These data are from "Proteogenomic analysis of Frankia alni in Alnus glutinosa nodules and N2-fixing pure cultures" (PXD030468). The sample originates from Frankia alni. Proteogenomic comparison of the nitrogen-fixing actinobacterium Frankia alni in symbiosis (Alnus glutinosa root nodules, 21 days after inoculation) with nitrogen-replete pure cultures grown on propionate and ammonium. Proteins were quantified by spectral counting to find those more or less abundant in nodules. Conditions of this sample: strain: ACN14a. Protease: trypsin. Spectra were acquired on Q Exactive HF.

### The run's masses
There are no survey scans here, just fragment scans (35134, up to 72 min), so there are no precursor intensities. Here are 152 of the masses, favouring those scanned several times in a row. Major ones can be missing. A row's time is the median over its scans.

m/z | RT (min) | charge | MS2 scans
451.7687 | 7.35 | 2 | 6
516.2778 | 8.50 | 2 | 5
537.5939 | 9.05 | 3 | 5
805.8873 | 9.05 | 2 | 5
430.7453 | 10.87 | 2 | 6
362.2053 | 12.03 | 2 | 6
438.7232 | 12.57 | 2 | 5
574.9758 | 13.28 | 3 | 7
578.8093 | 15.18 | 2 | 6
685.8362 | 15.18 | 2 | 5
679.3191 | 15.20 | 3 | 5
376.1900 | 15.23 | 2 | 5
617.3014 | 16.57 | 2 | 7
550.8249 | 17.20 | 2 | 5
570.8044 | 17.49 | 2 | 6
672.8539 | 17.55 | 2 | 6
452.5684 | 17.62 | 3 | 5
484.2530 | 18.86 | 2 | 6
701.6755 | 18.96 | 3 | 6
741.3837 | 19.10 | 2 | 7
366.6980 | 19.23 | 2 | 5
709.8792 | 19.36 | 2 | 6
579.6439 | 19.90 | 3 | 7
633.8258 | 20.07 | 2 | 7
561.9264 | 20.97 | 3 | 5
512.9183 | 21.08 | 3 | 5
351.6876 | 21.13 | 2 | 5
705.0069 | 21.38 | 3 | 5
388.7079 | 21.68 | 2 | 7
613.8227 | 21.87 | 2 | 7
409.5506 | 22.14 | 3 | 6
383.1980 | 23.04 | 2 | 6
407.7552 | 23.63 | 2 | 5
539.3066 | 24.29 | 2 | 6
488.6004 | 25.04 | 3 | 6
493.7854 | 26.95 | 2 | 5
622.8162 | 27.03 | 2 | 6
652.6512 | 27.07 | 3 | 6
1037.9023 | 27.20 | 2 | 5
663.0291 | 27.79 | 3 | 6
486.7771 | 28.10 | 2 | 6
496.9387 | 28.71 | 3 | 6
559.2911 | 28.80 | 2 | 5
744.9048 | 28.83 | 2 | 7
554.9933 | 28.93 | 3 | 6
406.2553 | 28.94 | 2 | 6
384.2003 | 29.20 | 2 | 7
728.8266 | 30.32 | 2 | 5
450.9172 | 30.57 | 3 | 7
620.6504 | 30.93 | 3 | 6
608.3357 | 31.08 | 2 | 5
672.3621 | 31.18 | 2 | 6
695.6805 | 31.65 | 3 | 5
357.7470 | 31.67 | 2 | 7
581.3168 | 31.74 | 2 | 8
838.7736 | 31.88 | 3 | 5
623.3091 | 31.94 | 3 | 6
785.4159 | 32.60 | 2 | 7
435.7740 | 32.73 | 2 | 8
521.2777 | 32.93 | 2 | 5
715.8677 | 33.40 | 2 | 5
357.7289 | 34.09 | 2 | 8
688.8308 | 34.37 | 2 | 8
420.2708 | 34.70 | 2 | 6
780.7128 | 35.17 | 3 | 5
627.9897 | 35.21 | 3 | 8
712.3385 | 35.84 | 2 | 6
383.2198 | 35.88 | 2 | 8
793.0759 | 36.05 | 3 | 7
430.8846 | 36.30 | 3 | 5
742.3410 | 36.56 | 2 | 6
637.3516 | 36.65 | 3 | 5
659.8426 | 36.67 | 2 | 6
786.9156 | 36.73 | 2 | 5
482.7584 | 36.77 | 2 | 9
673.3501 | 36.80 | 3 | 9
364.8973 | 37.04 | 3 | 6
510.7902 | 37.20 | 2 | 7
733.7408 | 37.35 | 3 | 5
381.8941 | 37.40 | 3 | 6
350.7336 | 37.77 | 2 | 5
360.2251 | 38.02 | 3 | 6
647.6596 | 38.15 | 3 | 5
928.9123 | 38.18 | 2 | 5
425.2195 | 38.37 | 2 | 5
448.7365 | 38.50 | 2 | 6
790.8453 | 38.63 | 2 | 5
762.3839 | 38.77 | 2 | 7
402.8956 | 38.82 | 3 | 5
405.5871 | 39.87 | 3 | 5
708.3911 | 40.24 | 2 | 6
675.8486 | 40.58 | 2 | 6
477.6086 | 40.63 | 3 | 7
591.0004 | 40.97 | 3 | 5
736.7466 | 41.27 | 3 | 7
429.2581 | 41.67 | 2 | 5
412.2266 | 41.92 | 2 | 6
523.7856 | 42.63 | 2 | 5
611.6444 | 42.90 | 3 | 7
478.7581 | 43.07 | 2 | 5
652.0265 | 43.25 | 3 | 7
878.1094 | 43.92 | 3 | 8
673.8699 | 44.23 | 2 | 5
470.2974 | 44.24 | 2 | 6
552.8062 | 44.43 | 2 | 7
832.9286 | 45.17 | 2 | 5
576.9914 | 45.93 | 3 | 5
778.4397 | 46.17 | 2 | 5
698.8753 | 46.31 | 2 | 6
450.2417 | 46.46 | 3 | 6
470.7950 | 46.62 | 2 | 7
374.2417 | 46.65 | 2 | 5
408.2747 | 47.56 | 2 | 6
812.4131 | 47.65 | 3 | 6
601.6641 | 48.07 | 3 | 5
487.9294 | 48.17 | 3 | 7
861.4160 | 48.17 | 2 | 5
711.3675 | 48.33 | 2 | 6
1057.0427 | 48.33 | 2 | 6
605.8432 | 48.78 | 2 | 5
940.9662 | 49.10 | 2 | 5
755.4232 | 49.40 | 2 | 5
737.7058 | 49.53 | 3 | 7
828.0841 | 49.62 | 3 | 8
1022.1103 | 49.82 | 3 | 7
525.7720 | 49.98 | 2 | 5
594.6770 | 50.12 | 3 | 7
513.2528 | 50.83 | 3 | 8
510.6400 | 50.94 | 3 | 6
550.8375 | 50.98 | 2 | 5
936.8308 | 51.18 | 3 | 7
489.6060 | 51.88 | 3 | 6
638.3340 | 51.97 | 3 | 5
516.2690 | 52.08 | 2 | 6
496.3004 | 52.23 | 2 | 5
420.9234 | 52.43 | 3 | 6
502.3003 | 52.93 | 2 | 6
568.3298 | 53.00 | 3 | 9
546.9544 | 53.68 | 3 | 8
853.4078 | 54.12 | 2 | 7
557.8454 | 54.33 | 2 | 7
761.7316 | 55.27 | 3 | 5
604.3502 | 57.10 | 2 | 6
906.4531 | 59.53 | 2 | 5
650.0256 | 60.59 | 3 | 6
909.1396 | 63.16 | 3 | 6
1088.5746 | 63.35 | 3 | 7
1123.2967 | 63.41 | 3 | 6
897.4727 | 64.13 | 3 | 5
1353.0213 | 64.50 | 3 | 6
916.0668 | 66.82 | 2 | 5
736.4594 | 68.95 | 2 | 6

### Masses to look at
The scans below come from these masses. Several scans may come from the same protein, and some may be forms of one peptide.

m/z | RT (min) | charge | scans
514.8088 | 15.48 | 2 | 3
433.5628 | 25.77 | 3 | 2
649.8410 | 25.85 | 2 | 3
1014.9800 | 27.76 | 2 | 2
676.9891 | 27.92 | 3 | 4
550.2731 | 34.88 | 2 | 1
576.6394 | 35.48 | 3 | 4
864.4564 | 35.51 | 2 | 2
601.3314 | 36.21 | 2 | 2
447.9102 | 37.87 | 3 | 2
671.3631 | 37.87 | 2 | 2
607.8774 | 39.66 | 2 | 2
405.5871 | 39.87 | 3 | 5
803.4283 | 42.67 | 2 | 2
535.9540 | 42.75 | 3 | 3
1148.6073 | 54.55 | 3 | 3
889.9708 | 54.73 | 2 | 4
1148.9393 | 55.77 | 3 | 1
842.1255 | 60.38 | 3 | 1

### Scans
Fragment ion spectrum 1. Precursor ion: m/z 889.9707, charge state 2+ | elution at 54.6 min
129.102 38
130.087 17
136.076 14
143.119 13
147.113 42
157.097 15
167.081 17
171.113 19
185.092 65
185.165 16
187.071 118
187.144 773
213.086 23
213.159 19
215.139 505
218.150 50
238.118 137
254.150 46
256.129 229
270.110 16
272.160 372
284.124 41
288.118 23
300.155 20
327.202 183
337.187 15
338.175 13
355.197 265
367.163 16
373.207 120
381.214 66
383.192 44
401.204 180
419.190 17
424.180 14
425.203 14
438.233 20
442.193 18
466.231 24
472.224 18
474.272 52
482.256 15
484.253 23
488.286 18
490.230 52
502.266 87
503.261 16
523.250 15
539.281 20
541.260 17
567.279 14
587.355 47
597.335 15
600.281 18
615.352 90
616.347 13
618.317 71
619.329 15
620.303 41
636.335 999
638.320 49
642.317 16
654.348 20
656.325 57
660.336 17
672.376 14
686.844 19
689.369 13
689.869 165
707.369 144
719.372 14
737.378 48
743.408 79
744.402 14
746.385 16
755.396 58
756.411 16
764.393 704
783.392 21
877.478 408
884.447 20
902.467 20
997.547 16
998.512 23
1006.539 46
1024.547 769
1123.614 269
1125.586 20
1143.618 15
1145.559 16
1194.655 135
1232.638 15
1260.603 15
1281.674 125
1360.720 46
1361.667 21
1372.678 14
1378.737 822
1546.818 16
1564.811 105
First choice: TLGEPSAVFLGAPGTYAK, 99%
Ion assignments: 147.113 y1, 218.150 y2, 381.214 y3, 482.256 y4, 539.281 y5, 636.335 y6, 707.369 y7, 764.393 y8, 877.478 y9, 1024.547 y10, 1123.614 y11, 1194.655 y12, 1281.674 y13, 1378.737 y14, 689.869 y14 2+, 1564.811 y16, 215.139 b2, 272.160 b3, 401.204 b4, 656.325 b7, 755.396 b8, 902.467 b9, 1143.618 b12, 129.102 y1-H2O, 130.087 y1-NH3, 618.317 y6-H2O, 689.369 y7-H2O, 746.385 y8-H2O, 1006.539 y10-H2O, 1360.720 y14-H2O, 254.150 b3-H2O, 383.192 b4-H2O, 567.279 b6-H2O, 638.320 b7-H2O, 737.378 b8-H2O, 884.447 b9-H2O, 997.547 b10-H2O, 1125.586 b12-H2O, 187.144 a2, 373.207 a4, 143.119 internal LG-CO, 157.097 internal PS-CO, 167.081 internal PS-H2O, 171.113 internal LG, 185.092 internal PS, 187.071 internal GE, 238.118 internal PSA-H2O, 256.129 internal PSA, 284.124 internal GEP, 300.155 internal LGE, 355.197 internal PSAV, 419.190 internal PGTY, 490.230 internal PGTYA, 502.266 internal PSAVF, 615.352 internal PSAVFL, 136.076 immonium Y

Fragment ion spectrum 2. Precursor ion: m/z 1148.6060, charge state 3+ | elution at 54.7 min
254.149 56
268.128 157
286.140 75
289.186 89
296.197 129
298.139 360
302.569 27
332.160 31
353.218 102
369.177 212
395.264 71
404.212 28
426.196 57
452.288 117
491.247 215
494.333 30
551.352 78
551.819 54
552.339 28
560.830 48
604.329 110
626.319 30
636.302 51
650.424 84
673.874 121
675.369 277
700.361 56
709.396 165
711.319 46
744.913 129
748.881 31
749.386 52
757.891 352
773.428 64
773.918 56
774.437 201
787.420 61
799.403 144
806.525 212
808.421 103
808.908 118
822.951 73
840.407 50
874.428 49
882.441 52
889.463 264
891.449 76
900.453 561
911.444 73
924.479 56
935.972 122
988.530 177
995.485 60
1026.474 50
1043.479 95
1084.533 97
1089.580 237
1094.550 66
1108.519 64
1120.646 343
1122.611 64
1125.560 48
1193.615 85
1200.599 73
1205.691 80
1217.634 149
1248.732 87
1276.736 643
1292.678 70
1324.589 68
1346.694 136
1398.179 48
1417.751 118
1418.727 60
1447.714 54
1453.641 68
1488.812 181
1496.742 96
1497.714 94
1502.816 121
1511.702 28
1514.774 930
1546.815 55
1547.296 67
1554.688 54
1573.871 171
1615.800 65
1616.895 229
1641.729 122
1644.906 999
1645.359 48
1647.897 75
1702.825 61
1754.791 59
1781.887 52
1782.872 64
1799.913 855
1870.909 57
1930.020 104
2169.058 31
First choice: GVPVVVVRPNSTAPEAAPSTPAEQTVDVAISDAAK, 99%
Ion assignments: 289.186 y3, 404.212 y4, 491.247 y5, 604.329 y6, 675.369 y7, 774.437 y8, 889.463 y9, 988.530 y10, 1089.580 y11, 1217.634 y12, 1346.694 y13, 1514.774 y15, 757.891 y15 2+, 1615.800 y16, 808.421 y16 2+, 1702.825 y17, 1799.913 y18, 900.453 y18 2+, 1870.909 y19, 935.972 y19 2+, 1084.533 y22 2+, 1496.742 y30 2+, 254.149 b3, 353.218 b4, 452.288 b5, 551.352 b6, 650.424 b7, 806.525 b8, 1205.691 b12, 1276.736 b13, 1502.816 b15, 1573.871 b16, 1644.906 b17, 822.951 b17 2+, 1930.020 b20, 1200.599 y12-NH3, 700.361 y14-H2O 2+, 748.881 y15-H2O 2+, 749.386 y15-NH3 2+, 799.403 y16-H2O 2+, 1781.887 y18-H2O, 1782.872 y18-NH3, 891.449 y18-H2O 2+, 268.128 internal PST-H2O, 286.140 internal PST, 296.197 internal VPV, 298.139 internal APE, 369.177 internal APEA, 395.264 internal VPVV, 426.196 internal PAEQ, 494.333 internal PVVVV

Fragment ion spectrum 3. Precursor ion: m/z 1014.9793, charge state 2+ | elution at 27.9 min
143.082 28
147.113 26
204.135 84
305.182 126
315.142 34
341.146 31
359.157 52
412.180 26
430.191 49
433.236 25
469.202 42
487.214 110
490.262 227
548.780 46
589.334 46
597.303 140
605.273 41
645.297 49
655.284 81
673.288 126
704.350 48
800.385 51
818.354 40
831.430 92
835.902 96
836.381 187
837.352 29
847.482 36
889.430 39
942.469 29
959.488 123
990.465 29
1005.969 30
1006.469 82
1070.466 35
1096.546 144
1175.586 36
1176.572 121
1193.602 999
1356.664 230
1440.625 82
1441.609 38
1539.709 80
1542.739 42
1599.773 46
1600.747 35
First choice: AATDAGWYPHQNQVGQTGK, 99%
Ion assignments: 147.113 y1, 204.135 y2, 305.182 y3, 433.236 y4, 490.262 y5, 589.334 y6, 831.430 y8, 959.488 y9, 1096.546 y10, 548.780 y10 2+, 1193.602 y11, 597.303 y11 2+, 1356.664 y12, 1542.739 y13, 1599.773 y14, 800.385 y14 2+, 835.902 y15 2+, 143.082 b2, 359.157 b4, 430.191 b5, 487.214 b6, 673.288 b7, 1070.466 b10, 1440.625 b13, 1539.709 b14, 942.469 y9-NH3, 1175.586 y11-H2O, 1176.572 y11-NH3, 341.146 b4-H2O, 412.180 b5-H2O, 469.202 b6-H2O, 655.284 b7-H2O, 818.354 b8-H2O, 645.297 a7, 1005.969 p-H2O 2+, 1006.469 p-NH3 2+, 704.350 internal PHQNQV

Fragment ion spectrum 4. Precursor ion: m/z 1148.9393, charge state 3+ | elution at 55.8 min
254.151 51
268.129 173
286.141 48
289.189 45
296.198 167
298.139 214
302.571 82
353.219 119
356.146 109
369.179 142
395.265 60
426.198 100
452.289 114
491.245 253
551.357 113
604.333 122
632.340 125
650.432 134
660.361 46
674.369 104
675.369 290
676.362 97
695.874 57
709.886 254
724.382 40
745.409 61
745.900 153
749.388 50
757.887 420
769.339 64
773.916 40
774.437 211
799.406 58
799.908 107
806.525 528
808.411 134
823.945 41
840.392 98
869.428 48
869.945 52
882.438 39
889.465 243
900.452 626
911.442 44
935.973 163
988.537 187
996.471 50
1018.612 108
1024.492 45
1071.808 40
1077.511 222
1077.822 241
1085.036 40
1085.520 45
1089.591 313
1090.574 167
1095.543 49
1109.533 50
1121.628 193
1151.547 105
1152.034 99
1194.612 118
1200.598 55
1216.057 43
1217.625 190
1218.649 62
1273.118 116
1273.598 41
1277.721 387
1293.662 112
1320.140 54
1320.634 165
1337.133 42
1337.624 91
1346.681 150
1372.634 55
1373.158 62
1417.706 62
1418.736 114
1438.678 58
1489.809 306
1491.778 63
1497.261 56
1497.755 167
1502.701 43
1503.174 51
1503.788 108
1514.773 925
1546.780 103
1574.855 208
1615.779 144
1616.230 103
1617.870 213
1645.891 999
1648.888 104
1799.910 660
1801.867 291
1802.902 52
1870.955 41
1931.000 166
Compared with scan 2, this peptide measures about 1.00 Da heavier. The peaks in common include scan 2's y12, y13, y15, y15 2+, y16 2+, y18, y18 2+ and y19 2+. Shifted by that mass, divided by the ion's charge: that scan's b13 to 1277.721, b16 to 1574.855, b17 to 1645.891, b20 to 1931.000, y30 2+ to 1497.261.
First choice: GVPVVVVRPN(+0.98)STAPEAAPSTPAEQTVDVAISDAAK, 95%
Ion assignments: 289.189 y3, 491.245 y5, 604.333 y6, 675.369 y7, 774.437 y8, 889.465 y9, 988.537 y10, 1089.591 y11, 1217.625 y12, 1346.681 y13, 1417.706 y14, 1514.773 y15, 757.887 y15 2+, 808.411 y16 2+, 1799.910 y18, 900.452 y18 2+, 1870.955 y19, 935.973 y19 2+, 1320.140 y27 2+, 1497.261 y30 2+, 1546.780 y31 2+, 254.151 b3, 353.219 b4, 452.289 b5, 551.357 b6, 650.432 b7, 806.525 b8, 1018.612 b10, 1277.721 b13, 1574.855 b16, 1645.891 b17, 1931.000 b20, 1200.598 y12-NH3, 1497.755 y15-NH3, 749.388 y15-NH3 2+, 799.406 y16-H2O 2+, 799.908 y16-NH3 2+, 268.129 internal PST-H2O, 286.141 internal PST, 296.198 internal VPV, 298.139 internal APE, 369.179 internal APEA, 395.265 internal VPVV, 426.198 internal PAEQ, 1320.634 y27 2+ 13C

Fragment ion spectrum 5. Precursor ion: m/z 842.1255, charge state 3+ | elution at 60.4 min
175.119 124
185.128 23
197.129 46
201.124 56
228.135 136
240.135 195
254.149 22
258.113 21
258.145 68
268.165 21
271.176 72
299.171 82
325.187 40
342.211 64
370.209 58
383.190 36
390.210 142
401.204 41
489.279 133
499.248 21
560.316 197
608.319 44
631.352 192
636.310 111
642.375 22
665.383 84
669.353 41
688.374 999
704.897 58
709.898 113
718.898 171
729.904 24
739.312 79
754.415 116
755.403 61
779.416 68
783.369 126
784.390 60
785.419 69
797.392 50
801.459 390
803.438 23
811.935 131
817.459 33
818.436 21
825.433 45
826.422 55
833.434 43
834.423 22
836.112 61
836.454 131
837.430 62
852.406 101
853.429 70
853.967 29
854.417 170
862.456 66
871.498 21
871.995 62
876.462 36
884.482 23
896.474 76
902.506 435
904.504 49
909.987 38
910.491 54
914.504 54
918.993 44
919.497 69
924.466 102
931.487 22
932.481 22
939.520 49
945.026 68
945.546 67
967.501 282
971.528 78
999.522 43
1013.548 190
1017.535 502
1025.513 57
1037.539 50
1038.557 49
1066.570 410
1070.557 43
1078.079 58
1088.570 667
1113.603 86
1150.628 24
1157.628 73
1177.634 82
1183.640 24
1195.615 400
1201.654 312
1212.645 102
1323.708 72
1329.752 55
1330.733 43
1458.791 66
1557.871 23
First choice: GLGAAEHFALVEKLADTLGAAVGASR, 99%
Ion assignments: 175.119 y1, 390.210 y4, 489.279 y5, 560.316 y6, 631.352 y7, 688.374 y8, 801.459 y9, 902.506 y10, 1017.535 y11, 1088.570 y12, 1201.654 y13, 1329.752 y14, 665.383 y14 2+, 1458.791 y15, 729.904 y15 2+, 1557.871 y16, 871.498 y18 2+, 945.026 y19 2+, 1078.079 y21 2+, 1113.603 y22 2+, 1177.634 y24 2+, 785.419 y24 3+, 228.135 b3, 299.171 b4, 370.209 b5, 499.248 b6, 636.310 b7, 854.417 b9, 967.501 b10, 1066.570 b11, 1195.615 b12, 1323.708 b13, 718.898 b14 2+, 754.415 b15 2+, 811.935 b16 2+, 862.456 b17 2+, 918.993 b18 2+, 999.522 y11-H2O, 1070.557 y12-H2O, 1183.640 y13-H2O, 383.190 b8-H2O 2+, 709.898 b14-H2O 2+, 909.987 b18-H2O 2+, 910.491 b18-NH3 2+, 271.176 a4, 342.211 a5, 608.319 a7, 826.422 a9, 836.112 p-H2O 3+, 836.454 p-NH3 3+, 185.128 internal AL, 240.135 internal EK-H2O, 258.145 internal EK, 401.204 internal LADT, 919.497 b18 2+ 13C

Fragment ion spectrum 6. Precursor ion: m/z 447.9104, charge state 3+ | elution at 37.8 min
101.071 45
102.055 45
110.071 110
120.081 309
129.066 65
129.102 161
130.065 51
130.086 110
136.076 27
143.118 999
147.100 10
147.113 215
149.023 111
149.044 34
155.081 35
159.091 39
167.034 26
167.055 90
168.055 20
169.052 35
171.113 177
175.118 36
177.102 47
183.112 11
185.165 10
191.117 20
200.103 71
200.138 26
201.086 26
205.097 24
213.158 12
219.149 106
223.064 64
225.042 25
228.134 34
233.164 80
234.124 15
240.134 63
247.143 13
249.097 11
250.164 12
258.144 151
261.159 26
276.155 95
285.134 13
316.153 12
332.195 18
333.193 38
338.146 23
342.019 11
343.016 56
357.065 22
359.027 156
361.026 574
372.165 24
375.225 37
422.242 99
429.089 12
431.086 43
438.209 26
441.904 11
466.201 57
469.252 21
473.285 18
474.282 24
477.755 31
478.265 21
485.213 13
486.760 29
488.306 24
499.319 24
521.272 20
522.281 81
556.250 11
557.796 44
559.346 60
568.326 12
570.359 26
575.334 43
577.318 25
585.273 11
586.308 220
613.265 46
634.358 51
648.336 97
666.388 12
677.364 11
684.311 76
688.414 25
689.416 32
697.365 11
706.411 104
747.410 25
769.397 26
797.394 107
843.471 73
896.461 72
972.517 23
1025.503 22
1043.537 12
Relative to scan 5, this peptide measures about 1182.65 Da lighter. The peaks in common include that scan's b3. Moved by the same mass, divided by the ion's charge: scan 5's y16 to 375.225 (y3 here), y21 2+ to 486.760 (y8 2+ here), y22 2+ to 522.281 (y9 2+ here), y24 2+ to 586.308 (y11 2+ here).
First choice: GLGAAEHFALVEK, 99%
Ion assignments: 147.113 y1, 276.155 y2, 375.225 y3, 488.306 y4, 559.346 y5, 706.411 y6, 843.471 y7, 422.242 y7 2+, 972.517 y8, 486.760 y8 2+, 522.281 y9 2+, 557.796 y10 2+, 586.308 y11 2+, 171.113 b2, 228.134 b3, 129.102 y1-H2O, 130.086 y1-NH3, 258.144 y2-H2O, 477.755 y8-H2O 2+, 143.118 a2, 200.138 a3, 441.904 p-H2O 3+, 101.071 internal GA-CO, 129.066 internal GA, 185.165 internal LV-CO, 200.103 internal GAA, 201.086 internal AE, 213.158 internal LV, 285.134 internal HF, 332.195 internal FAL, 338.146 internal AEH, 469.252 internal HFAL, 485.213 internal AEHF, 102.055 immonium E, 110.071 immonium H, 120.081 immonium F

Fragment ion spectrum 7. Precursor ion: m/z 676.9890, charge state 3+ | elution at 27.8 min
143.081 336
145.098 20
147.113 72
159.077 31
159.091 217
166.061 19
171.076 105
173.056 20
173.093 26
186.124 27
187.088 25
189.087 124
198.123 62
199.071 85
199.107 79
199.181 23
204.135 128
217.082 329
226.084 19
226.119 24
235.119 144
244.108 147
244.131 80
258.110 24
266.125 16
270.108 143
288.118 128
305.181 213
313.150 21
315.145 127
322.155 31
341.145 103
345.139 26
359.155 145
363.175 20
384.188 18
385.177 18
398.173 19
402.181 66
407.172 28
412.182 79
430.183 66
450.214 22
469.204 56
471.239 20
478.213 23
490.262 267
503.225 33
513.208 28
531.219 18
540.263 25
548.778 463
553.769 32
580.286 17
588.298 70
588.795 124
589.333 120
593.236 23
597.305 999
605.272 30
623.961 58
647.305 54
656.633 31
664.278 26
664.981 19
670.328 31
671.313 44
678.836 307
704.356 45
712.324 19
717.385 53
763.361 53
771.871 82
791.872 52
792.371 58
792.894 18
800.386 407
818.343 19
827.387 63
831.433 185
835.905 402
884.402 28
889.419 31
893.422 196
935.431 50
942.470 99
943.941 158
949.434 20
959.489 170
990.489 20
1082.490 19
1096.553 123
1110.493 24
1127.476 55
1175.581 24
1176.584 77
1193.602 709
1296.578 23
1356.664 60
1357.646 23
The same neutral mass as scan 3, in a different charge state and at about the same time. Shared peaks include scan 3's y9, y10, y10 2+, y11, y11 2+, y12, y14 2+ and y15 2+.
First choice: AATDAGWYPHQNQVGQTGK, 99%
Ion assignments: 147.113 y1, 204.135 y2, 305.181 y3, 490.262 y5, 589.333 y6, 717.385 y7, 831.433 y8, 959.489 y9, 1096.553 y10, 548.778 y10 2+, 1193.602 y11, 597.305 y11 2+, 1356.664 y12, 678.836 y12 2+, 771.871 y13 2+, 800.386 y14 2+, 835.905 y15 2+, 893.422 y16 2+, 943.941 y17 2+, 143.081 b2, 244.131 b3, 359.155 b4, 186.124 y2-H2O, 942.470 y9-NH3, 471.239 y9-H2O 2+, 540.263 y10-NH3 2+, 1175.581 y11-H2O, 1176.584 y11-NH3, 588.298 y11-H2O 2+, 588.795 y11-NH3 2+, 670.328 y12-NH3 2+, 763.361 y13-NH3 2+, 791.872 y14-NH3 2+, 827.387 y15-NH3 2+, 935.431 y17-NH3 2+, 226.119 b3-H2O, 341.145 b4-H2O, 412.182 b5-H2O, 469.204 b6-H2O, 818.343 b8-H2O, 671.313 p-NH3 3+, 145.098 internal AT-CO, 159.077 internal TG, 173.093 internal AT, 189.087 internal TD-CO, 199.071 internal TD-H2O, 217.082 internal TD, 235.119 internal PH, 244.108 internal GW, 266.125 internal HQ, 270.108 internal ATD-H2O, 288.118 internal ATD, 315.145 internal AGW, 345.139 internal TDAG, 363.175 internal PHQ, 407.172 internal GWY, 159.091 immonium W, 792.371 y14-NH3 2+ 13C

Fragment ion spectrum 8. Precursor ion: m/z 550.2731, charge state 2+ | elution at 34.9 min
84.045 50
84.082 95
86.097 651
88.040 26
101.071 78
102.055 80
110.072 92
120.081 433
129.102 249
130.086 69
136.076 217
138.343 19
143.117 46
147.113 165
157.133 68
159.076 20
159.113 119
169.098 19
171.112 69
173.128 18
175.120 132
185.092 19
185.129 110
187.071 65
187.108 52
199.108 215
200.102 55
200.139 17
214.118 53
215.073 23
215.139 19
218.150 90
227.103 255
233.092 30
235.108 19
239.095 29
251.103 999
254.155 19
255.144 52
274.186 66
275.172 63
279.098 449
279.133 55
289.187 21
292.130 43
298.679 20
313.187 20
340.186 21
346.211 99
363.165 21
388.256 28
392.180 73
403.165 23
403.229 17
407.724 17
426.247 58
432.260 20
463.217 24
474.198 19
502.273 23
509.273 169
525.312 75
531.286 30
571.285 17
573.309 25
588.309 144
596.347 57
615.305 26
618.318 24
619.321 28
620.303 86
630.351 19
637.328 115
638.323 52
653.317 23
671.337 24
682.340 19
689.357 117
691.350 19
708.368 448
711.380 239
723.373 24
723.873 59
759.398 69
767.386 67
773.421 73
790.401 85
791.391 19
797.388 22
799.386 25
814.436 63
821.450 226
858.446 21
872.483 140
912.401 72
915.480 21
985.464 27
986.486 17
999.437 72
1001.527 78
First choice: DYLAQYGAAK, 99%
Ion assignments: 147.113 y1, 218.150 y2, 289.187 y3, 346.211 y4, 509.273 y5, 255.144 y5 2+, 637.328 y6, 708.368 y7, 821.450 y8, 279.098 b2, 392.180 b3, 463.217 b4, 129.102 y1-H2O, 130.086 y1-NH3, 200.139 y2-H2O, 620.303 y6-NH3, 691.350 y7-NH3, 88.040 a1, 251.103 a2, 157.133 internal LA-CO, 185.129 internal LA, 200.102 internal AQ, 292.130 internal QY, 313.187 internal LAQ, 363.165 internal AQY, 84.045 immonium Q-NH3, 84.082 immonium K-NH3, 86.097 immonium L/I, 101.071 immonium Q, 136.076 immonium Y

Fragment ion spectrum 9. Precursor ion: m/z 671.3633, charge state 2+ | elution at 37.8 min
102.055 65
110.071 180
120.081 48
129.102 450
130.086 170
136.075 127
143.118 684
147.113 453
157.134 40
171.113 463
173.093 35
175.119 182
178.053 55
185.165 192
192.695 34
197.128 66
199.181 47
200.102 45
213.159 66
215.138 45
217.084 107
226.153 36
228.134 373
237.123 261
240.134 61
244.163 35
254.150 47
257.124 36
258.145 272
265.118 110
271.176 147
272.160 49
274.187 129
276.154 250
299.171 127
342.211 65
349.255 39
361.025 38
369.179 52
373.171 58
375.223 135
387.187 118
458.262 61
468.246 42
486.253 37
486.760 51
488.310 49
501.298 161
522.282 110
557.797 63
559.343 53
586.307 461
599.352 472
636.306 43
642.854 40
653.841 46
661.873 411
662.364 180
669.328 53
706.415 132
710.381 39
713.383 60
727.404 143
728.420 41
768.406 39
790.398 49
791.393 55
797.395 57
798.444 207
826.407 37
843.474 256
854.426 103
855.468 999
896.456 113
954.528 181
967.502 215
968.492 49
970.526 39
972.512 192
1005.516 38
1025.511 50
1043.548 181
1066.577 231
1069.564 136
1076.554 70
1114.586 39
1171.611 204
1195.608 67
The same neutral mass as scan 6, in a different charge state and at about the same time. The peaks in common include scan 6's y5, y6, y7, y8, y8 2+, y9 2+, y10 2+ and y11 2+.
First choice: GLGAAEHFALVEK, 99%
Ion assignments: 147.113 y1, 276.154 y2, 375.223 y3, 488.310 y4, 559.343 y5, 706.415 y6, 843.474 y7, 972.512 y8, 486.760 y8 2+, 1043.548 y9, 522.282 y9 2+, 1114.586 y10, 557.797 y10 2+, 1171.611 y11, 586.307 y11 2+, 642.854 y12 2+, 171.113 b2, 228.134 b3, 299.171 b4, 636.306 b7, 967.502 b10, 1066.577 b11, 1195.608 b12, 129.102 y1-H2O, 130.086 y1-NH3, 258.145 y2-H2O, 143.118 a2, 271.176 a4, 662.364 p-H2O 2+, 185.165 internal LV-CO, 200.102 internal GAA, 213.159 internal LV, 102.055 immonium E, 110.071 immonium H, 120.081 immonium F

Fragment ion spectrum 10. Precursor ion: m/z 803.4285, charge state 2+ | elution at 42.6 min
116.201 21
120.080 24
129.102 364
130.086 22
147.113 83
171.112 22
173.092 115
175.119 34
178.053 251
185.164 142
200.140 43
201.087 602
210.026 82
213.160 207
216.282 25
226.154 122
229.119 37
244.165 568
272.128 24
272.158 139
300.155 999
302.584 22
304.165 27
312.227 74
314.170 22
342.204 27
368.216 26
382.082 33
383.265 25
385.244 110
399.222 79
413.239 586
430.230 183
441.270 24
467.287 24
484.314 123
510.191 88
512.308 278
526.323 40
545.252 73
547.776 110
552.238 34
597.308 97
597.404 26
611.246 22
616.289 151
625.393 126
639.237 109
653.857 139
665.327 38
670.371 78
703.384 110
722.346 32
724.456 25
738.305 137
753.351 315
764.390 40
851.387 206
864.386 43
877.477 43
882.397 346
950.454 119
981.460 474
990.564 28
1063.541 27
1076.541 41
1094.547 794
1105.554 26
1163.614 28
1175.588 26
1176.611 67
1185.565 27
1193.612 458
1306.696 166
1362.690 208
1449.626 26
First choice: AEVLVLVEHADGEPK, 99%
Ion assignments: 147.113 y1, 244.165 y2, 430.230 y4, 545.252 y5, 616.289 y6, 753.351 y7, 882.397 y8, 981.460 y9, 1094.547 y10, 547.776 y10 2+, 1193.612 y11, 597.308 y11 2+, 1306.696 y12, 653.857 y12 2+, 703.384 y13 2+, 201.087 b2, 300.155 b3, 413.239 b4, 512.308 b5, 625.393 b6, 724.456 b7, 990.564 b9, 1176.611 b11, 1362.690 b13, 129.102 y1-H2O, 130.086 y1-NH3, 226.154 y2-H2O, 864.386 y8-H2O, 1076.541 y10-H2O, 173.092 a2, 272.158 a3, 385.244 a4, 484.314 a5, 185.164 internal VL-CO, 213.160 internal VL, 229.119 internal EV, 312.227 internal VLV, 342.204 internal EVL, 441.270 internal EVLV

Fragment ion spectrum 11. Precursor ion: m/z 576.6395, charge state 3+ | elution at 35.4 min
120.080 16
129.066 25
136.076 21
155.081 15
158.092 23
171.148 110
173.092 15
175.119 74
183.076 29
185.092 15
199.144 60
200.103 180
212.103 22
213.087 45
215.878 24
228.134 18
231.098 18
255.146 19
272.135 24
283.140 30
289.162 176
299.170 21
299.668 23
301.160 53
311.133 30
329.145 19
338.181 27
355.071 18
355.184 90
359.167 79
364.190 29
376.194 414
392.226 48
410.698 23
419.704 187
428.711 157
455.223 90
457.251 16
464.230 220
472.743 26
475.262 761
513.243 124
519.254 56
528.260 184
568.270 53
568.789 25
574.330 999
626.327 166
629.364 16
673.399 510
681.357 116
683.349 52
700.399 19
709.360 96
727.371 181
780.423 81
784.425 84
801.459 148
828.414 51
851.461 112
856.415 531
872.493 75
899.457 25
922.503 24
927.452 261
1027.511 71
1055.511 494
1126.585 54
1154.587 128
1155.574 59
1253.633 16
First choice: SGRPDLTEAQVVVSGGR, 99%
Ion assignments: 175.119 y1, 289.162 y3, 376.194 y4, 475.262 y5, 574.330 y6, 673.399 y7, 801.459 y8, 872.493 y9, 301.160 b3, 513.243 b5, 626.327 b6, 727.371 b7, 364.190 b7 2+, 856.415 b8, 428.711 b8 2+, 927.452 b9, 464.230 b9 2+, 1055.511 b10, 528.260 b10 2+, 1154.587 b11, 158.092 y1-NH3, 272.135 y3-NH3, 359.167 y4-NH3, 457.251 y5-H2O, 784.425 y8-NH3, 392.226 y8-H2O 2+, 709.360 b7-H2O, 355.184 b7-H2O 2+, 419.704 b8-H2O 2+, 455.223 b9-H2O 2+, 519.254 b10-H2O 2+, 568.789 b11-H2O 2+, 899.457 a9, 1027.511 a10, 1126.585 a11, 171.148 internal VV-CO, 185.092 internal PD-CO, 199.144 internal VV, 200.103 internal AQ, 213.087 internal PD, 228.134 internal QV, 231.098 internal TE, 299.170 internal AQV, 311.133 internal EAQ-H2O, 329.145 internal EAQ

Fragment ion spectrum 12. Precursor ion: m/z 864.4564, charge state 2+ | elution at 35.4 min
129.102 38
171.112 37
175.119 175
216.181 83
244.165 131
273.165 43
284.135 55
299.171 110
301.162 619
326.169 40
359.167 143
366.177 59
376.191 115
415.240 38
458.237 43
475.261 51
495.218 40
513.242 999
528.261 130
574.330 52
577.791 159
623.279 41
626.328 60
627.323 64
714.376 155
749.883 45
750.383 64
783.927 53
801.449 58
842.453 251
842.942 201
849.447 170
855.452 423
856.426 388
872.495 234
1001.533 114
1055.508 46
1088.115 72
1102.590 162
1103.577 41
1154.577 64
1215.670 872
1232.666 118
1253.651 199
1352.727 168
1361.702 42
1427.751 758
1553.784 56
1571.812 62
The same neutral mass as scan 11, at another charge and at about the same time. The peaks in common include that scan's b10 2+, b11, y1, y4, y5, y6, y8 and y9.
First choice: SGRPDLTEAQVVVSGGR, 99%
Ion assignments: 175.119 y1, 376.191 y4, 475.261 y5, 574.330 y6, 801.449 y8, 872.495 y9, 1001.533 y10, 1102.590 y11, 1215.670 y12, 1427.751 y14, 714.376 y14 2+, 301.162 b3, 513.242 b5, 626.328 b6, 856.426 b8, 1055.508 b10, 528.261 b10 2+, 1154.577 b11, 577.791 b11 2+, 1253.651 b12, 627.323 b12 2+, 1352.727 b13, 1553.784 b16, 359.167 y4-NH3, 458.237 y5-NH3, 783.927 y15-NH3 2+, 284.135 b3-NH3, 273.165 a3, 855.452 p-H2O 2+, 299.171 internal AQV, 326.169 internal PDL

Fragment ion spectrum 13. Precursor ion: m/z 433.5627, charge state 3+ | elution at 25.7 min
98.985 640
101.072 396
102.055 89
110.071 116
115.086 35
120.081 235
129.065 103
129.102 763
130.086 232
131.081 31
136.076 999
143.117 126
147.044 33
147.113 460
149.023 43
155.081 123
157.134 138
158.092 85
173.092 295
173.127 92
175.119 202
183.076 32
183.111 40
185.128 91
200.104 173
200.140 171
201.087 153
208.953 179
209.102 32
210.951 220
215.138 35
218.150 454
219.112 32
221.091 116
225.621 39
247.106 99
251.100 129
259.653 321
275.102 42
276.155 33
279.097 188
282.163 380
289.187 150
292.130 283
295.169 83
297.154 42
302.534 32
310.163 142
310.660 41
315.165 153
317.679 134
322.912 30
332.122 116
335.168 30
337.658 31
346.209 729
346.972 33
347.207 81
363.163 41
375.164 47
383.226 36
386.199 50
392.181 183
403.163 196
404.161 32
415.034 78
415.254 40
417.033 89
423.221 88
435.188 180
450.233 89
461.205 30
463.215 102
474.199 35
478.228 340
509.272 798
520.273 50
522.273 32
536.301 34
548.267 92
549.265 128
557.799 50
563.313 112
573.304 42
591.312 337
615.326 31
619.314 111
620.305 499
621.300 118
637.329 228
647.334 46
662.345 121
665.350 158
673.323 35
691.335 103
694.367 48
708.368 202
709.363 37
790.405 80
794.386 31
Compared with scan 8, the neutral mass is about 199.13 Da heavier. Recurring here: that scan's y1, y2, y3, y4, y5, y6 and y7. Moved by the same mass: that scan's b2 to 478.228 (b4 here), b3 to 591.312 (b5 here), b4 to 662.345 (b6 here).
First choice: AKDYLAQYGAAK, 99%
Ion assignments: 147.113 y1, 218.150 y2, 289.187 y3, 346.209 y4, 509.272 y5, 637.329 y6, 708.368 y7, 200.140 b2, 315.165 b3, 478.228 b4, 591.312 b5, 662.345 b6, 790.405 b7, 129.102 y1-H2O, 130.086 y1-NH3, 620.305 y6-NH3, 310.660 y6-NH3 2+, 691.335 y7-NH3, 183.111 b2-NH3, 297.154 b3-H2O, 461.205 b4-NH3, 573.304 b5-H2O, 450.233 a4, 129.065 internal GA, 157.134 internal LA-CO, 185.128 internal LA, 200.104 internal AQ, 221.091 internal YG, 251.100 internal DY-CO, 279.097 internal DY, 292.130 internal QY, 363.163 internal AQY, 392.181 internal DYL, 520.273 internal KDYL, 101.072 immonium Q, 136.076 immonium Y

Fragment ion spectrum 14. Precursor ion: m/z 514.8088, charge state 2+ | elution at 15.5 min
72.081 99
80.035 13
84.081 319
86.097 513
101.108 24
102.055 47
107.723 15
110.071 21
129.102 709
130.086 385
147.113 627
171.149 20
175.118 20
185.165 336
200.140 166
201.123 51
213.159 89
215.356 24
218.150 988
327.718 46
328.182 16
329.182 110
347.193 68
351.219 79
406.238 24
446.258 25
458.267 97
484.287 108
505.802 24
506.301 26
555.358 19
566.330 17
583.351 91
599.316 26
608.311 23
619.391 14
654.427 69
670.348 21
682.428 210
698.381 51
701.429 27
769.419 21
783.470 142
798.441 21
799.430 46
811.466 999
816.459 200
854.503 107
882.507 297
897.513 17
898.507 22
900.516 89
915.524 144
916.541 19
First choice: IVDRVVEAK, 99%
Ion assignments: 147.113 y1, 218.150 y2, 347.193 y3, 446.258 y4, 701.429 y6, 351.219 y6 2+, 816.459 y7, 915.524 y8, 458.267 y8 2+, 213.159 b2, 484.287 b4, 583.351 b5, 682.428 b6, 811.466 b7, 406.238 b7 2+, 882.507 b8, 129.102 y1-H2O, 130.086 y1-NH3, 200.140 y2-H2O, 201.123 y2-NH3, 329.182 y3-H2O, 798.441 y7-H2O, 799.430 y7-NH3, 897.513 y8-H2O, 898.507 y8-NH3, 566.330 b5-NH3, 185.165 a2, 555.358 a5, 654.427 a6, 783.470 a7, 854.503 a8, 505.802 p-H2O 2+, 72.081 immonium V, 84.081 immonium K-NH3, 86.097 immonium L/I, 101.108 immonium K, 102.055 immonium E, 506.301 p-H2O 2+ 13C

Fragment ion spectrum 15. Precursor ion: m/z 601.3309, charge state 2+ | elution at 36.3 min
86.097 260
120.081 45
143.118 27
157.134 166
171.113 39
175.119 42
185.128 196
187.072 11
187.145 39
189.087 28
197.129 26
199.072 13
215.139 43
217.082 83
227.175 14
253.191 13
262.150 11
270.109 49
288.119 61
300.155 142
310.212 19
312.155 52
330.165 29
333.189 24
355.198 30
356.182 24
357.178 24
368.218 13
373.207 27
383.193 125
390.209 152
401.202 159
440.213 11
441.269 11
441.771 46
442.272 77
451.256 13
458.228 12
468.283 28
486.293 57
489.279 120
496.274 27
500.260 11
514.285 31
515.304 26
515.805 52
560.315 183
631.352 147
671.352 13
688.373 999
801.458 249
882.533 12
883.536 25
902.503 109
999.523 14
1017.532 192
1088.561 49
Against scan 5, this peptide measures about 1322.71 Da lighter. The peaks in common include scan 5's y5, y6, y7, y8, y9, y10, y11 and y12.
First choice: LADTLGAAVGASR, 99%
Ion assignments: 175.119 y1, 262.150 y2, 333.189 y3, 390.209 y4, 489.279 y5, 560.315 y6, 631.352 y7, 688.373 y8, 801.458 y9, 902.503 y10, 1017.532 y11, 1088.561 y12, 185.128 b2, 300.155 b3, 401.202 b4, 514.285 b5, 671.352 y8-NH3, 999.523 y11-H2O, 500.260 y11-H2O 2+, 383.193 b4-H2O, 496.274 b5-H2O, 157.134 a2, 373.207 a4, 486.293 a5, 143.118 internal LG-CO, 171.113 internal LG, 187.072 internal AD, 187.145 internal TL-CO, 189.087 internal DT-CO, 197.129 internal TL-H2O, 199.072 internal DT-H2O, 215.139 internal TL, 217.082 internal DT, 270.109 internal ADT-H2O, 288.119 internal ADT, 312.155 internal DTL-H2O, 330.165 internal DTL, 86.097 immonium L/I

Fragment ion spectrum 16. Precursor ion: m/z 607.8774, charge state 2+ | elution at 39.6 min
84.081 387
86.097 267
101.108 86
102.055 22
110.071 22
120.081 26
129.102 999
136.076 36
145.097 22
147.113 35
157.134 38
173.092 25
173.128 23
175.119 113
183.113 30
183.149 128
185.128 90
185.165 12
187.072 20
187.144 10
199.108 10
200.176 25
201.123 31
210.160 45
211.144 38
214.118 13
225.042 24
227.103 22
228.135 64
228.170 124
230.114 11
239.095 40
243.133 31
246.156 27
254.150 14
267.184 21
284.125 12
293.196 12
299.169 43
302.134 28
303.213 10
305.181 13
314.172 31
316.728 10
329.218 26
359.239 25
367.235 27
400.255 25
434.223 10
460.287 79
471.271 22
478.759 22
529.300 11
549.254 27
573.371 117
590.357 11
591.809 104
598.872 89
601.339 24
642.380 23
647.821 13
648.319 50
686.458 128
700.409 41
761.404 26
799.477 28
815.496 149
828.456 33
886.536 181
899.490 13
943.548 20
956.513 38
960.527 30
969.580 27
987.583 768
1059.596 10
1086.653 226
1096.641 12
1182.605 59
First choice: KVTAELLTLAR, 99%
Ion assignments: 175.119 y1, 246.156 y2, 359.239 y3, 460.287 y4, 573.371 y5, 686.458 y6, 815.496 y7, 886.536 y8, 987.583 y9, 1086.653 y10, 228.170 b2, 329.218 b3, 400.255 b4, 529.300 b5, 642.380 b6, 210.160 b2-H2O, 211.144 b2-NH3, 101.108 a1, 200.176 a2, 598.872 p-H2O 2+, 145.097 internal TA-CO, 157.134 internal LA-CO, 173.092 internal TA, 173.128 internal VT-CO, 183.113 internal VT-H2O, 185.128 internal LA, 201.123 internal VT, 243.133 internal EL, 284.125 internal TAE-H2O, 302.134 internal TAE, 314.172 internal AEL, 84.081 immonium K-NH3, 86.097 immonium L/I, 102.055 immonium E

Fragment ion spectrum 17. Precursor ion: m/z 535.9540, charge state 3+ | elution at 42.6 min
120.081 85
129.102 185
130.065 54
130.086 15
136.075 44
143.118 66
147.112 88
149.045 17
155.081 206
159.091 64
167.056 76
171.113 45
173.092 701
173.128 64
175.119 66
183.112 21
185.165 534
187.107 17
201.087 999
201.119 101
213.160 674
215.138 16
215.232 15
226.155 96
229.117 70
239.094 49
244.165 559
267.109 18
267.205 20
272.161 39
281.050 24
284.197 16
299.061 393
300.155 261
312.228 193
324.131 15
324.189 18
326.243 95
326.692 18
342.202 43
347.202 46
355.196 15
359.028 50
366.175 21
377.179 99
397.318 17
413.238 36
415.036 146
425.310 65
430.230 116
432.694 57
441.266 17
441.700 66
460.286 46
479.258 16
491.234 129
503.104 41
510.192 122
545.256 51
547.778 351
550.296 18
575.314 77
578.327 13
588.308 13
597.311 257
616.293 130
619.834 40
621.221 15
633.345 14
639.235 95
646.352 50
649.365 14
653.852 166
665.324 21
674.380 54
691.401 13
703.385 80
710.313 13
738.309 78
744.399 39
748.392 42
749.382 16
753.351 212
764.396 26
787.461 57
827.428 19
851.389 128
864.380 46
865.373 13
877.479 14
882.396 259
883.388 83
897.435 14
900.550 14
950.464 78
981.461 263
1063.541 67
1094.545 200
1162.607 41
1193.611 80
Same neutral mass as scan 10, in a different charge state and at about the same time. Recurring here: scan 10's y8, y9, y10, y10 2+, y11, y11 2+, y12 2+ and y13 2+.
First choice: AEVLVLVEHADGEPK, 99%
Ion assignments: 147.112 y1, 244.165 y2, 187.107 y3 2+, 430.230 y4, 545.256 y5, 616.293 y6, 753.351 y7, 377.179 y7 2+, 882.396 y8, 441.700 y8 2+, 981.461 y9, 491.234 y9 2+, 1094.545 y10, 547.778 y10 2+, 1193.611 y11, 597.311 y11 2+, 653.852 y12 2+, 703.385 y13 2+, 201.087 b2, 300.155 b3, 413.238 b4, 129.102 y1-H2O, 130.086 y1-NH3, 226.155 y2-H2O, 355.196 y3-H2O, 864.380 y8-H2O, 865.373 y8-NH3, 432.694 y8-H2O 2+, 588.308 y11-H2O 2+, 173.092 a2, 272.161 a3, 185.165 internal VL-CO, 213.160 internal VL, 229.117 internal EV, 267.109 internal EH, 312.228 internal VLV, 324.131 internal HAD, 324.189 internal EVL-H2O, 326.243 internal LVL, 342.202 internal EVL, 366.175 internal VEH, 425.310 internal VLVL, 441.266 internal EVLV, 479.258 internal LVEH

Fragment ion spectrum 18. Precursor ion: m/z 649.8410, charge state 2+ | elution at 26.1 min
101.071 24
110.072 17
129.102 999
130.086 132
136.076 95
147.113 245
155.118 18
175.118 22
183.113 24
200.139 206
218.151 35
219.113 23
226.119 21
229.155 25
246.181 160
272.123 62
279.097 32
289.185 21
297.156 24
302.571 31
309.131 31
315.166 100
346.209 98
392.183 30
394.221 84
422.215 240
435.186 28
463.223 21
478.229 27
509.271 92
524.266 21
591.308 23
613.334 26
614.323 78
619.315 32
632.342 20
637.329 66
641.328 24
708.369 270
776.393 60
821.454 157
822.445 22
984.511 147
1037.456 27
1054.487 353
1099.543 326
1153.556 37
The same neutral mass as scan 13, at another charge and at about the same time. Shared peaks include that scan's b5, y1, y2, y3, y4, y5, y6 and y7.
First choice: AKDYLAQYGAAK, 99%
Ion assignments: 147.113 y1, 218.151 y2, 289.185 y3, 346.209 y4, 509.271 y5, 637.329 y6, 708.369 y7, 821.454 y8, 984.511 y9, 1099.543 y10, 614.323 y11 2+, 200.139 b2, 315.166 b3, 478.229 b4, 591.308 b5, 129.102 y1-H2O, 130.086 y1-NH3, 183.113 b2-NH3, 297.156 b3-H2O, 641.328 p-NH3 2+, 279.097 internal DY, 392.183 internal DYL, 101.071 immonium Q, 136.076 immonium Y

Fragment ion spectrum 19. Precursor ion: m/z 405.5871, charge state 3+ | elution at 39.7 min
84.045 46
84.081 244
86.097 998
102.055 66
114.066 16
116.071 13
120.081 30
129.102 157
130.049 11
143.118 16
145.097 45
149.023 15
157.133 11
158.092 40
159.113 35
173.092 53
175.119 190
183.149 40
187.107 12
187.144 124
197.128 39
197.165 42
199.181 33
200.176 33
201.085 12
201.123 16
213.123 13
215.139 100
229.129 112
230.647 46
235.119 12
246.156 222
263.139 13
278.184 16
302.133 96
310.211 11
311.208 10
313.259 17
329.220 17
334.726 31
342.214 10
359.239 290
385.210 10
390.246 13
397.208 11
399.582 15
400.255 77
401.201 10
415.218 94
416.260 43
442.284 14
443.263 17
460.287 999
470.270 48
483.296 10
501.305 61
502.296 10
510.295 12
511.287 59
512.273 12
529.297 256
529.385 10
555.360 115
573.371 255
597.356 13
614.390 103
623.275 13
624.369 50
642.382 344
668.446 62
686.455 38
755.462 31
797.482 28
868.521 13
Same neutral mass as scan 16, in a different charge state and at about the same time. Shared peaks include scan 16's b5, b6, y1, y2, y3, y4, y5 and y6.
First choice: KVTAELLTLAR, 99%
Ion assignments: 175.119 y1, 246.156 y2, 359.239 y3, 460.287 y4, 230.647 y4 2+, 573.371 y5, 686.455 y6, 329.220 b3, 400.255 b4, 529.297 b5, 642.382 b6, 755.462 b7, 158.092 y1-NH3, 229.129 y2-NH3, 342.214 y3-NH3, 443.263 y4-NH3, 555.360 y5-H2O, 278.184 y5-H2O 2+, 668.446 y6-H2O, 334.726 y6-H2O 2+, 797.482 y7-H2O, 868.521 y8-H2O, 311.208 b3-H2O, 511.287 b5-H2O, 512.273 b5-NH3, 624.369 b6-H2O, 200.176 a2, 501.305 a5, 614.390 a6, 399.582 p-H2O 3+, 145.097 internal TA-CO, 173.092 internal TA, 187.144 internal LT-CO, 197.128 internal LT-H2O, 201.085 internal AE, 201.123 internal VT, 215.139 internal LT, 302.133 internal TAE, 401.201 internal VTAE, 415.218 internal TAEL, 84.045 immonium E-H2O, 84.081 immonium K-NH3, 86.097 immonium L/I, 102.055 immonium E

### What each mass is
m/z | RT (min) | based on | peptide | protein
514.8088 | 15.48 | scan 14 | IVDRVVEAK | Electron transfer flavoprotein alpha-subunit (Alpha-ETF) (Electron transfer flavoprotein large subunit) (ETFLS) (Q0RDG7)
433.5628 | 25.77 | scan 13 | AKDYLAQYGAAK | Electron transfer flavoprotein alpha-subunit (Alpha-ETF) (Electron transfer flavoprotein large subunit) (ETFLS) (Q0RDG7)
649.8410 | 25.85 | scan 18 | AKDYLAQYGAAK | Electron transfer flavoprotein alpha-subunit (Alpha-ETF) (Electron transfer flavoprotein large subunit) (ETFLS) (Q0RDG7)
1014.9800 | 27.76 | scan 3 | AATDAGWYPHQNQVGQTGK | Electron transfer flavoprotein alpha-subunit (Alpha-ETF) (Electron transfer flavoprotein large subunit) (ETFLS) (Q0RDG7)
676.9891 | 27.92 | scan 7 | AATDAGWYPHQNQVGQTGK | Electron transfer flavoprotein alpha-subunit (Alpha-ETF) (Electron transfer flavoprotein large subunit) (ETFLS) (Q0RDG7)
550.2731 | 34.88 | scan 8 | DYLAQYGAAK | Electron transfer flavoprotein alpha-subunit (Alpha-ETF) (Electron transfer flavoprotein large subunit) (ETFLS) (Q0RDG7)
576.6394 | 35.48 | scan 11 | SGRPDLTEAQVVVSGGR | Electron transfer flavoprotein alpha-subunit (Alpha-ETF) (Electron transfer flavoprotein large subunit) (ETFLS) (Q0RDG7)
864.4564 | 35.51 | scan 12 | SGRPDLTEAQVVVSGGR | Electron transfer flavoprotein alpha-subunit (Alpha-ETF) (Electron transfer flavoprotein large subunit) (ETFLS) (Q0RDG7)
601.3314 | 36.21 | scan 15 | LADTLGAAVGASR | Electron transfer flavoprotein alpha-subunit (Alpha-ETF) (Electron transfer flavoprotein large subunit) (ETFLS) (Q0RDG7)
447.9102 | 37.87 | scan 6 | GLGAAEHFALVEK | Electron transfer flavoprotein alpha-subunit (Alpha-ETF) (Electron transfer flavoprotein large subunit) (ETFLS) (Q0RDG7)
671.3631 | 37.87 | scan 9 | GLGAAEHFALVEK | Electron transfer flavoprotein alpha-subunit (Alpha-ETF) (Electron transfer flavoprotein large subunit) (ETFLS) (Q0RDG7)
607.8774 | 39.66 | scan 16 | KVTAELLTLAR | Electron transfer flavoprotein alpha-subunit (Alpha-ETF) (Electron transfer flavoprotein large subunit) (ETFLS) (Q0RDG7)
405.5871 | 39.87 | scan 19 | KVTAELLTLAR | Electron transfer flavoprotein alpha-subunit (Alpha-ETF) (Electron transfer flavoprotein large subunit) (ETFLS) (Q0RDG7)
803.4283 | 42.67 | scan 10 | AEVLVLVEHADGEPK | Electron transfer flavoprotein alpha-subunit (Alpha-ETF) (Electron transfer flavoprotein large subunit) (ETFLS) (Q0RDG7)
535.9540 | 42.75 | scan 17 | AEVLVLVEHADGEPK | Electron transfer flavoprotein alpha-subunit (Alpha-ETF) (Electron transfer flavoprotein large subunit) (ETFLS) (Q0RDG7)
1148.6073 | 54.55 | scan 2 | GVPVVVVRPNSTAPEAAPSTPAEQTVDVAISDAAK | Electron transfer flavoprotein alpha-subunit (Alpha-ETF) (Electron transfer flavoprotein large subunit) (ETFLS) (Q0RDG7)
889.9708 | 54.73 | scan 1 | TLGEPSAVFLGAPGTYAK | Electron transfer flavoprotein alpha-subunit (Alpha-ETF) (Electron transfer flavoprotein large subunit) (ETFLS) (Q0RDG7)
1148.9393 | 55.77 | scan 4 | GVPVVVVRPN(+0.98)STAPEAAPSTPAEQTVDVAISDAAK | Electron transfer flavoprotein alpha-subunit (Alpha-ETF) (Electron transfer flavoprotein large subunit) (ETFLS) (Q0RDG7)
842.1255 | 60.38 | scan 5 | GLGAAEHFALVEKLADTLGAAVGASR | Electron transfer flavoprotein alpha-subunit (Alpha-ETF) (Electron transfer flavoprotein large subunit) (ETFLS) (Q0RDG7)

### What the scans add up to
- Scans 1, 2, 3, 4, 5, 6, 7, 8, 9, 10, 11, 12, 13, 14, 15, 16, 17, 18 and 19: 12 peptides of Electron transfer flavoprotein alpha-subunit (Alpha-ETF) (Electron transfer flavoprotein large subunit) (ETFLS) (FRAAL5877, Q0RDG7). These scans cover residues 2-57, 144-178 and 182-252 of its 320 residues.